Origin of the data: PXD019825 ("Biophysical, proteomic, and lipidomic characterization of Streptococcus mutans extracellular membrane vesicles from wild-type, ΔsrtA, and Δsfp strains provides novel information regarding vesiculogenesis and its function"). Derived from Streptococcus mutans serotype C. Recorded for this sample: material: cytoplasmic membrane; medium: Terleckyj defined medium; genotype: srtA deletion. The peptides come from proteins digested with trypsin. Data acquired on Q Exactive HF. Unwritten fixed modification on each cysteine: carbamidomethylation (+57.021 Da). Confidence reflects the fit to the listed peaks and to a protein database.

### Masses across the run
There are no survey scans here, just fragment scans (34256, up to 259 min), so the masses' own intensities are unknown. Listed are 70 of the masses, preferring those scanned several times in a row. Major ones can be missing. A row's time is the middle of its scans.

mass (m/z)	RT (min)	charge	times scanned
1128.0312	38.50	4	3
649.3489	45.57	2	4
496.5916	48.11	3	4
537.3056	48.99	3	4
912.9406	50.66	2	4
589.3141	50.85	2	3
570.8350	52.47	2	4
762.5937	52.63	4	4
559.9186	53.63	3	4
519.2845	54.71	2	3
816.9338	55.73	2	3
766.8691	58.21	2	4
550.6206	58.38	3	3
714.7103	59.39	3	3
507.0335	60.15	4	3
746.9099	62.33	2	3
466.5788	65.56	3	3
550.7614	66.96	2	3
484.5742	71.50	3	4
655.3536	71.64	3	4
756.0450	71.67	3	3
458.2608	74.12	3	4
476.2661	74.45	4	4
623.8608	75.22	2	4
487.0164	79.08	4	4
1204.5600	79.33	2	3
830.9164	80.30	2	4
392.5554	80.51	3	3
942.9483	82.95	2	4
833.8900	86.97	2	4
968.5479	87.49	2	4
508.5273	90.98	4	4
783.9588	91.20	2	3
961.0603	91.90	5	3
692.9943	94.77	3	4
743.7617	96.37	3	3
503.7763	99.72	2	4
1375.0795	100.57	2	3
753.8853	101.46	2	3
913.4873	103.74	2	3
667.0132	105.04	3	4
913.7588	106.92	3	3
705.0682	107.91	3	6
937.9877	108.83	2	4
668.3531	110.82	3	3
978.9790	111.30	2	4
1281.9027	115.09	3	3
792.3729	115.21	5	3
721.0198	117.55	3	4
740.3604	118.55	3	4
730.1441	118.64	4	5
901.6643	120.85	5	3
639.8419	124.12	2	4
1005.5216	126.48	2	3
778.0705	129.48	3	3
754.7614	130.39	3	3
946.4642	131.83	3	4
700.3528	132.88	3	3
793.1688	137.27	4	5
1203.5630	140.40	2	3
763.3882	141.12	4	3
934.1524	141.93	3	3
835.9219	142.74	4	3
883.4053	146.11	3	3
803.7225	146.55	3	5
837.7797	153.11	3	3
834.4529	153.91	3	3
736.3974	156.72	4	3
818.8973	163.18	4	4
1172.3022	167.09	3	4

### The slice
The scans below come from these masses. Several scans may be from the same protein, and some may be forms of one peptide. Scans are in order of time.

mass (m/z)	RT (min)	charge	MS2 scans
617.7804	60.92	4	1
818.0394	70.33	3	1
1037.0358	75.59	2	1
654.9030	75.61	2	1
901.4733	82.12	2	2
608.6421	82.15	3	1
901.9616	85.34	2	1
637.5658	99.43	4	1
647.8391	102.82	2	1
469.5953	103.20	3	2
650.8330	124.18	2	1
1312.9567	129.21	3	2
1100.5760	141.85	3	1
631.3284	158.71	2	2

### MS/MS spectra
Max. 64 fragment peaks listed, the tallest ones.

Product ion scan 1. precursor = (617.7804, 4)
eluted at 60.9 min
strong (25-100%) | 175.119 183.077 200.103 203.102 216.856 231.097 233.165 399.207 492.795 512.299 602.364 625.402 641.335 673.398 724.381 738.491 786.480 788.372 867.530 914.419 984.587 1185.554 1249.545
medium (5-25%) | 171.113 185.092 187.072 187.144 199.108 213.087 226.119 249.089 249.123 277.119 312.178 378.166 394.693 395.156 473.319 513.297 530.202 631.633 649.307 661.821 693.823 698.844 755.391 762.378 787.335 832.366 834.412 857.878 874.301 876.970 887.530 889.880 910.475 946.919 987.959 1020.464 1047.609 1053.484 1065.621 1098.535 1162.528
Peaks accounted for: {"y1 +R": 175.119, "y2 +H": 312.178, "y3 +S": 399.207, "y4 +L": 512.299, "y5 +E": 641.335, "y6 +M[+15.9949]": 788.372, "y6^2+": 394.693, "y10": 1162.528, "y11 +S": 1249.545, "y12^2+ +H": 693.823, "y14^2+ +YN": 832.366, "y15^2+ +D": 889.880, "b2 +AQ": 200.103, "y8-CH4SO": 910.475, "y10-CH4SO": 1098.535, "y12-CH4SO^2+": 661.821, "y15-CH4SO^2+": 857.878, "b2-NH3": 183.077, "int. TEF": 378.166, "int. DYNH": 530.202}
Hits:
1) AQTEFLDYNHSGMSVM[+15.9949]ELSHR (0.98)
From: Phosphoserine aminotransferase (serC, Q8DSV3)
Likely interfering peptide: KGNVILLEPTIAEAVKR/3 at m/z 617.71, with y4 473.319, y5 602.364, b6 625.402, y6 673.398, b7 738.491, y7 786.480, b8 867.530, y8 887.530, y9 984.587

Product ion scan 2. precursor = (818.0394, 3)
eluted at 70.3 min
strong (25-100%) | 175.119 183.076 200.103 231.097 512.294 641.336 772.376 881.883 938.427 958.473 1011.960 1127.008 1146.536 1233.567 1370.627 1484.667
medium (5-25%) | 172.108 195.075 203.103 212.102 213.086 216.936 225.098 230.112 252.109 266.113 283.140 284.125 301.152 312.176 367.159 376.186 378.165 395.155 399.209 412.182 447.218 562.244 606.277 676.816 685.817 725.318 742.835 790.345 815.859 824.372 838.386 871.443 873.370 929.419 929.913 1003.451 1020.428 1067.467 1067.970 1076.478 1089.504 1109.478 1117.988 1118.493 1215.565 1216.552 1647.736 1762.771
Relative to scan 1, this peptide measures about 16.00 Da lighter. The peaks in common include scan 1's b2, y1, y2, y3, y4 and y5. Shifted by that mass, divided by the ion's charge: that scan's y6 to 772.376, y10 to 1146.536, y11 to 1233.567, y12^2+ to 685.817, y14^2+ to 824.372.
Peaks accounted for: {"y1 +R": 175.119, "y2 +H": 312.176, "y3 +S": 399.209, "y4 +L": 512.294, "y5 +E": 641.336, "y6 +M": 772.376, "y7 +V": 871.443, "y8 +S": 958.473, "y10 +GM": 1146.536, "y11 +S": 1233.567, "y12 +H": 1370.627, "y12^2+": 685.817, "y13 +N": 1484.667, "y13^2+": 742.835, "y14 +Y": 1647.736, "y14^2+": 824.372, "y15 +D": 1762.771, "y15^2+": 881.883, "y16^2+ +L": 938.427, "y17^2+ +F": 1011.960, "y18^2+ +E": 1076.478, "y19^2+ +T": 1127.008, "b2 +AQ": 200.103, "b3 +T": 301.152, "y11-H2O": 1215.565, "y11-NH3": 1216.552, "y12-H2O^2+": 676.816, "y14-NH3^2+": 815.859, "y15-NH3^2+": 873.370, "y16-H2O^2+": 929.419, "y16-NH3^2+": 929.913, "y17-NH3^2+": 1003.451, "y18-H2O^2+": 1067.467, "y18-NH3^2+": 1067.970, "y19-NH3^2+": 1118.493, "b2-NH3": 183.076, "b3-H2O": 283.140, "b3-NH3": 284.125, "b4-H2O": 412.182, "a2": 172.108, "int. TE-CO": 203.103, "int. QT-H2O": 212.102, "int. TE-H2O": 213.086, "int. HS": 225.098, "int. QT": 230.112, "int. TE": 231.097, "int. NH": 252.109, "int. FLD": 376.186, "int. TEF": 378.165}
Hits:
1) AQTEFLDYNHSGMSVMELSHR (0.99)
From: Phosphoserine aminotransferase (serC, Q8DSV3)

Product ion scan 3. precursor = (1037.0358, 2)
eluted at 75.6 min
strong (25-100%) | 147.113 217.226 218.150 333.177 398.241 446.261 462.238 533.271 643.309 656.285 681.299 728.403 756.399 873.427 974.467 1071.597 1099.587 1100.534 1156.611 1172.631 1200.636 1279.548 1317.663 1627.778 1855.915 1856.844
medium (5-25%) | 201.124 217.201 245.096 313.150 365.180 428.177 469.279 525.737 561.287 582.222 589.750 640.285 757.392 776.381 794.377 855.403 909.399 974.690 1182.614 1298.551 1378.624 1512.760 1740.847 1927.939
Peaks accounted for: {"y1 +K": 147.113, "y2 +A": 218.150, "y3 +D": 333.177, "y4 +L": 446.261, "y5 +D": 561.287, "y7 +SQ": 776.381, "y8 +P": 873.427, "y9 +T": 974.467, "y12 +PFV": 1317.663, "b6": 643.309, "b7 +I": 756.399, "b10 +PFV": 1099.587, "b11 +T": 1200.636, "b14 +PSQ": 1512.760, "b17 +DLD": 1855.915, "y2-NH3": 201.124, "b11-H2O": 1182.614, "a7": 728.403, "a10": 1071.597, "int. PSQ": 313.150, "int. VANI": 398.241, "int. PSQD": 428.177, "int. PSQDLD": 656.285}
Hits:
1) DRSVANIPFVTPSQDLDAK (0.99)
From: Phosphoserine aminotransferase (serC, Q8DSV3)

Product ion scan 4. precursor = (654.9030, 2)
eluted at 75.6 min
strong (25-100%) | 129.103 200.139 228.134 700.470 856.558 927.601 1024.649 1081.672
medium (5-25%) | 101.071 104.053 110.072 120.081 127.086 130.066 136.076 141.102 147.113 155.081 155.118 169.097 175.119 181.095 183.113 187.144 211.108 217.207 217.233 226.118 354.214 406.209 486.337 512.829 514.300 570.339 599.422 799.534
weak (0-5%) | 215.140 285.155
Peaks accounted for: {"y1 +R": 175.119, "y4 +VIV": 486.337, "y5 +I": 599.422, "y6 +T": 700.470, "y7 +V": 799.534, "y8 +G": 856.558, "y9 +A": 927.601, "y10 +P": 1024.649, "y10^2+": 512.829, "y11 +G": 1081.672, "b2 +NI": 228.134, "b3 +G": 285.155, "b2-NH3": 211.108, "a2": 200.139, "int. GP-CO": 127.086, "int. PA-CO": 141.102, "int. GP": 155.081, "int. PA": 169.097, "int. TI-CO": 187.144, "int. TI": 215.140, "int. GPA": 226.118}
Hits:
1) NIGPAGVTIVIVR (0.99)
From: Phosphoserine aminotransferase (serC, Q8DSV3)

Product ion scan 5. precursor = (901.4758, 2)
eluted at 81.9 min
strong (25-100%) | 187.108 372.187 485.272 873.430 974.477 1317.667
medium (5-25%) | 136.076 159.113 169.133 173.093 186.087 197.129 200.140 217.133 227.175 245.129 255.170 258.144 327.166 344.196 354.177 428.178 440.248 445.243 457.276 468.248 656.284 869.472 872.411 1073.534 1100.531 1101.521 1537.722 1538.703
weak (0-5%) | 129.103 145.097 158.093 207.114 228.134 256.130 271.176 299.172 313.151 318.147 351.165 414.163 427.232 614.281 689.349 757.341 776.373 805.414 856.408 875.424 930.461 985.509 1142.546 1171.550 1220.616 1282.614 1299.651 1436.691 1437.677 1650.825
Relative to scan 3, the neutral mass is about 271.12 Da lighter. Shared peaks include that scan's y7, y8, y9 and y12. Shifted by that mass: that scan's b6 to 372.187 (b4 here), b7 to 485.272 (b5 here).
Peaks accounted for: {"y6": 689.349, "y7 +S": 776.373, "y8 +P": 873.430, "y9 +T": 974.477, "y11 +FV": 1220.616, "y12 +P": 1317.667, "b2 +SV": 187.108, "b3 +A": 258.144, "b4 +N": 372.187, "b5 +I": 485.272, "y1-H2O": 129.103, "y2-H2O": 200.140, "y8-NH3": 856.408, "y12-H2O": 1299.651, "b4-H2O": 354.177, "b5-NH3": 468.248, "a2": 159.113, "a5": 457.276, "int. AN-CO": 158.093, "int. AN": 186.087, "int. PF-CO": 217.133, "int. NI": 228.134, "int. PF": 245.129, "int. ANI": 299.172, "int. PSQ": 313.151, "int. PFV": 344.196, "int. PSQD": 428.178, "int. PFVT": 445.243, "int. PSQDLD": 656.284}
Hits:
1) SVANIPFVTPSQDLDAK (0.90)
From: Phosphoserine aminotransferase (serC, Q8DSV3)

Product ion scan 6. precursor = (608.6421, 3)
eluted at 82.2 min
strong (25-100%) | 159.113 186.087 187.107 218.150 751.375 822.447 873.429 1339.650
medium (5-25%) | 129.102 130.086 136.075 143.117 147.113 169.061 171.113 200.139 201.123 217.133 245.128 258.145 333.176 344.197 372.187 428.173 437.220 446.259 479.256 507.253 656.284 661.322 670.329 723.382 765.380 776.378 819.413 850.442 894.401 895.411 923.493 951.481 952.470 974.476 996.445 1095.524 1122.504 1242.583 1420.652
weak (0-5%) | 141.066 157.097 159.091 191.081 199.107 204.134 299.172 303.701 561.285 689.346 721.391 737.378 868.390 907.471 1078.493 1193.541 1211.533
Peaks accounted for: none made
Hits: no peptide assigned

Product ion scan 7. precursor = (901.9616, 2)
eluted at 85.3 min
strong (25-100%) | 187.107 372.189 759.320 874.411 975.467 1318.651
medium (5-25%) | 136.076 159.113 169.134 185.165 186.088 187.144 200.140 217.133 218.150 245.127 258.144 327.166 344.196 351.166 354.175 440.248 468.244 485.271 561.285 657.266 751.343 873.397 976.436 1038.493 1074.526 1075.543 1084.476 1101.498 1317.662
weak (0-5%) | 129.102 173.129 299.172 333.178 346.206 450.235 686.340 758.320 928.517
Relative to scan 5, this peptide measures about 0.97 Da heavier. Shared peaks include scan 5's b2, b3, b4 and b5. Shifted by that mass: that scan's y8 to 874.411, y9 to 975.467, y12 to 1318.651.
Peaks accounted for: {"y2 +AK": 218.150, "y3 +D": 333.178, "y5 +DL": 561.285, "y8 +PSQ[+0.9840]": 874.411, "y9 +T": 975.467, "y10 +V": 1074.526, "y12 +PF": 1318.651, "b2 +SV": 187.107, "b3 +A": 258.144, "b4 +N": 372.189, "b5 +I": 485.271, "y1-H2O": 129.102, "y2-H2O": 200.140, "b4-H2O": 354.175, "b5-NH3": 468.244, "a2": 159.113, "int. AN": 186.088, "int. PF-CO": 217.133, "int. PF": 245.127, "int. ANI": 299.172, "int. PFV": 344.196}
Hits:
1) SVANIPFVTPSQ[+0.9840]DLDAK (0.95)
From: Phosphoserine aminotransferase (serC, Q8DSV3)

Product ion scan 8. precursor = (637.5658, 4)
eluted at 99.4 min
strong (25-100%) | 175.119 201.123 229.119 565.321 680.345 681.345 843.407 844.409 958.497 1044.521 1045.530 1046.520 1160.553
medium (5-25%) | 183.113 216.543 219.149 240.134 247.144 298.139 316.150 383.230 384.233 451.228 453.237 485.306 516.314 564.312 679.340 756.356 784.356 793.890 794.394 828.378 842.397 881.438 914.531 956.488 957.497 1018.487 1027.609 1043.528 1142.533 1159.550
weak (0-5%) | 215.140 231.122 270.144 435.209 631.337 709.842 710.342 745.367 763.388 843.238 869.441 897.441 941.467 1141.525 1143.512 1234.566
Peaks accounted for: none made
Hits: unidentified

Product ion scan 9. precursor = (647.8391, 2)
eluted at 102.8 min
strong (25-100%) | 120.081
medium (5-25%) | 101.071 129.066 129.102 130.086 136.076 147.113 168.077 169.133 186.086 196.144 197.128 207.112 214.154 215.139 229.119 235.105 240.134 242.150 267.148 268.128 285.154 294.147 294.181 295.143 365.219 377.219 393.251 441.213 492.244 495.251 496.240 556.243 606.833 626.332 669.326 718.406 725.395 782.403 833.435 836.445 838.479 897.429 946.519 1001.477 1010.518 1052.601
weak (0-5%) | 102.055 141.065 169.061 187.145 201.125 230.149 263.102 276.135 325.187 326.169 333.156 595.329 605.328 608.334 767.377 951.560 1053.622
Peaks accounted for: {"y1 +K": 147.113, "y2 +M[+15.9949]": 294.147, "y3 +F": 441.213, "y4 +D": 556.243, "y5 +I": 669.326, "y6 +L": 782.403, "y7 +D": 897.429, "y8 +L": 1010.518, "b2 +QG": 186.086, "b3 +V": 285.154, "y1-H2O": 129.102, "y1-NH3": 130.086, "y2-CH4SO": 230.149, "y2-H2O": 276.135, "y3-CH4SO": 377.219, "y4-CH4SO": 492.244, "y5-CH4SO": 605.328, "y6-CH4SO": 718.406, "y7-CH4SO": 833.435, "y8-CH4SO": 946.519, "b2-H2O": 168.077, "b2-NH3": 169.061, "b3-H2O": 267.148, "b3-NH3": 268.128, "b5-H2O": 495.251, "b5-NH3": 496.240, "b6-H2O": 608.334, "b8-H2O": 836.445, "a1": 101.071, "int. LD-CO": 201.125, "int. LD": 229.119, "int. DF-CO": 235.105, "int. DF": 263.102, "imm(F)": 120.081}
Hits:
1) QGVLDLIDFM[+15.9949]K (0.99)
From: Phosphoserine aminotransferase (serC, Q8DSV3)
Likely interfering peptide: QITLIVNFAFK/2 at m/z 647.38, with b2 242.150, y2 294.181, y3 365.219, y6 725.395, y7 838.479, y8 951.560

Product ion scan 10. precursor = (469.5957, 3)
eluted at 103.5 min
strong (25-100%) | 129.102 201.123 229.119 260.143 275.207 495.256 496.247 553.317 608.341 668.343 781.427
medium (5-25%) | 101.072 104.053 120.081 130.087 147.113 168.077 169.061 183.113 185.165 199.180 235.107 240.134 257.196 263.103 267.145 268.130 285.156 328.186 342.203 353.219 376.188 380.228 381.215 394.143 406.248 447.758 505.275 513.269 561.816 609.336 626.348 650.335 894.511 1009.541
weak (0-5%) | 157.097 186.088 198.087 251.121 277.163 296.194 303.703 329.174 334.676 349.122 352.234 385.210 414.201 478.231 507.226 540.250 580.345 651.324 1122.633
Against scan 9, the neutral mass is about 112.10 Da heavier. Shared peaks include that scan's b2, b3 and y1. Shifted by that mass: that scan's y2 to 406.248 (y3 here), y3 to 553.317 (y4 here), y4 to 668.343 (y5 here), y5 to 781.427 (y6 here), y6 to 894.511 (y7 here).
Peaks accounted for: {"y1 +K": 147.113, "y2 +K": 275.207, "y3 +M": 406.248, "y4 +F": 553.317, "y4^2+": 277.163, "y5 +D": 668.343, "y5^2+": 334.676, "y6 +I": 781.427, "y7 +L": 894.511, "y7^2+": 447.758, "y8 +D": 1009.541, "y8^2+": 505.275, "y9 +L": 1122.633, "y9^2+": 561.816, "b2 +QG": 186.088, "b3 +V": 285.156, "b5 +LD": 513.269, "b6 +L": 626.348, "y1-H2O": 129.102, "y1-NH3": 130.087, "y2-H2O": 257.196, "y5-H2O": 650.335, "y5-NH3": 651.324, "b2-H2O": 168.077, "b2-NH3": 169.061, "b3-H2O": 267.145, "b3-NH3": 268.130, "b4-H2O": 380.228, "b4-NH3": 381.215, "b5-H2O": 495.256, "b5-NH3": 496.247, "b6-H2O": 608.341, "a1": 101.072, "int. GV": 157.097, "int. LD-CO": 201.123, "int. LD": 229.119, "int. DF-CO": 235.107, "int. MK": 260.143, "int. DF": 263.103, "int. VLD": 328.186, "int. LDL": 342.203, "int. IDF": 376.188, "int. GVLD": 385.210, "int. DFM": 394.143, "int. IDFM": 507.226, "imm(M)": 104.053, "imm(F)": 120.081}
Hits:
1) QGVLDLIDFMKK (0.99)
From: Phosphoserine aminotransferase (serC, Q8DSV3)

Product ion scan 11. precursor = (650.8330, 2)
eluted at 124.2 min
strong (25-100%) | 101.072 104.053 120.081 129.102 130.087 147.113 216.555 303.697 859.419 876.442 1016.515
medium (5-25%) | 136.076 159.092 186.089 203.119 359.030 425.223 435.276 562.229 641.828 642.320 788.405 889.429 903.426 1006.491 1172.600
Relative to scan 9, this peptide measures about 5.99 Da heavier. Shared peaks include that scan's b2 and y1. Shifted by that mass: that scan's y4 to 562.229, y6 to 788.405, y7 to 903.426, y8 to 1016.515.
Peaks accounted for: {"y1 +K": 147.113, "y3 +FM": 425.223, "y4 +D[+21.9819]": 562.229, "y6 +LI": 788.405, "y7 +D": 903.426, "y8 +L": 1016.515, "y10 +GV": 1172.600, "b2 +QG": 186.089, "b8": 876.442, "y1-H2O": 129.102, "y1-NH3": 130.087, "b8-NH3": 859.419, "b9-NH3": 1006.491, "a1": 101.072, "p-H2O^2+": 641.828, "p-NH3^2+": 642.320, "imm(M)": 104.053, "imm(F)": 120.081}
Hits:
1) QGVLDLIDFMK with a sodium ion in place of a proton (+21.982 Da) (unlocalised) (0.90)
From: Phosphoserine aminotransferase (serC, Q8DSV3)

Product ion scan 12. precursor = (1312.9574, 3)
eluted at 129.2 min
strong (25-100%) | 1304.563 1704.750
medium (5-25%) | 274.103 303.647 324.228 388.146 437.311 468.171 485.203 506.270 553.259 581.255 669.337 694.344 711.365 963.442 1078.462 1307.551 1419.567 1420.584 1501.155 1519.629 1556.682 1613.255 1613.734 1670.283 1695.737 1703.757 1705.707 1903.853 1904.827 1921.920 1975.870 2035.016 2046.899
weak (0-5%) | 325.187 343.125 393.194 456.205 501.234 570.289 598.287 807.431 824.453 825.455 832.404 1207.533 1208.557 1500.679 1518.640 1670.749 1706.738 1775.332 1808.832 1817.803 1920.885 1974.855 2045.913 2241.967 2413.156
Peaks accounted for: none made
Hits: no peptide assigned

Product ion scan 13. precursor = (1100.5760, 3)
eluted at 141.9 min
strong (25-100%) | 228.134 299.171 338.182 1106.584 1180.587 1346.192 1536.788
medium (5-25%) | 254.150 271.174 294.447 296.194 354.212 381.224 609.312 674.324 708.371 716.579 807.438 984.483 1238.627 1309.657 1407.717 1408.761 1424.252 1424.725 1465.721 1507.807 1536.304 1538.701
Peaks accounted for: none made
Hits: unassigned

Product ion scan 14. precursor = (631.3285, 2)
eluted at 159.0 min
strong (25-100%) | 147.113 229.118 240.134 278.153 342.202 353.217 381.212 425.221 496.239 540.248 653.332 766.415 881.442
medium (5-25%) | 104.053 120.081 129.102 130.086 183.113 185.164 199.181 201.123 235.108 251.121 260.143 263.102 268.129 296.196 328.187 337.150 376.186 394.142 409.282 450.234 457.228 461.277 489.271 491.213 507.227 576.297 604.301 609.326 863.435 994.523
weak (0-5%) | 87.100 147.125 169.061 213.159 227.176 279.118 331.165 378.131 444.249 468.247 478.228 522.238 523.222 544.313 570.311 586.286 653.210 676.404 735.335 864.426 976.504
Peaks accounted for: {"y1 +K": 147.113, "y2 +M": 278.153, "y3 +F": 425.221, "y4 +D": 540.248, "y5 +I": 653.332, "y6 +L": 766.415, "y7 +D": 881.442, "y8 +L": 994.523, "b2 +[-17.0265]-QG": 169.061, "b3 +V": 268.129, "b4 +L": 381.212, "b5 +D": 496.239, "b6 +L": 609.326, "y1-H2O": 129.102, "y1-NH3": 130.086, "y2-H2O": 260.143, "y4-H2O": 522.238, "y4-NH3": 523.222, "y7-H2O": 863.435, "b5-H2O": 478.228, "a3": 240.134, "a4": 353.217, "a5": 468.247, "int. VL-CO": 185.164, "int. LI-CO": 199.181, "int. LD-CO": 201.123, "int. VL": 213.159, "int. LI": 227.176, "int. LD": 229.118, "int. DF-CO": 235.108, "int. FM-CO": 251.121, "int. DF": 263.102, "int. FM": 279.118, "int. VLD": 328.187, "int. LDL": 342.202, "int. IDF": 376.186, "int. DFM": 394.142, "int. DLID": 457.228, "int. LIDF": 489.271, "int. IDFM": 507.227, "imm(M)": 104.053, "imm(F)": 120.081}
Hits:
1) [-17.0265]-QGVLDLIDFMK (0.99)
From: Phosphoserine aminotransferase (serC, Q8DSV3)

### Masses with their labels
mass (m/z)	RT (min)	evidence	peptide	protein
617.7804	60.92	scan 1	AQTEFLDYNHSGMSVM[+15.9949]ELSHR	serC
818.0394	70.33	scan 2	AQTEFLDYNHSGMSVMELSHR	serC
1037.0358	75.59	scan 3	DRSVANIPFVTPSQDLDAK	serC
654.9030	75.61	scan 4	NIGPAGVTIVIVR	serC
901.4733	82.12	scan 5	SVANIPFVTPSQDLDAK	serC
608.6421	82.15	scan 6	no label	-
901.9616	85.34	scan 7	SVANIPFVTPSQ[+0.9840]DLDAK	serC
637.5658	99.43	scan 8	no label	-
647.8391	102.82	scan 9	QGVLDLIDFM[+15.9949]K	serC
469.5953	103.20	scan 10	QGVLDLIDFMKK	serC
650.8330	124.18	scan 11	QGVLDLIDFMK with a sodium ion in place of a proton (+21.982 Da) (unlocalised)	serC
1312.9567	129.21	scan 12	no label	-
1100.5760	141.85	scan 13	no label	-
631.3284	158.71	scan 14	[-17.0265]-QGVLDLIDFMK	serC

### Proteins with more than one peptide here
- Scans 1, 2, 3, 4, 5, 7, 9, 10, 11 and 14: 6 peptides of Phosphoserine aminotransferase (serC, Q8DSV3). These scans cover residues 21-41, 200-212, 295-313 and 346-357 of its 363 residues.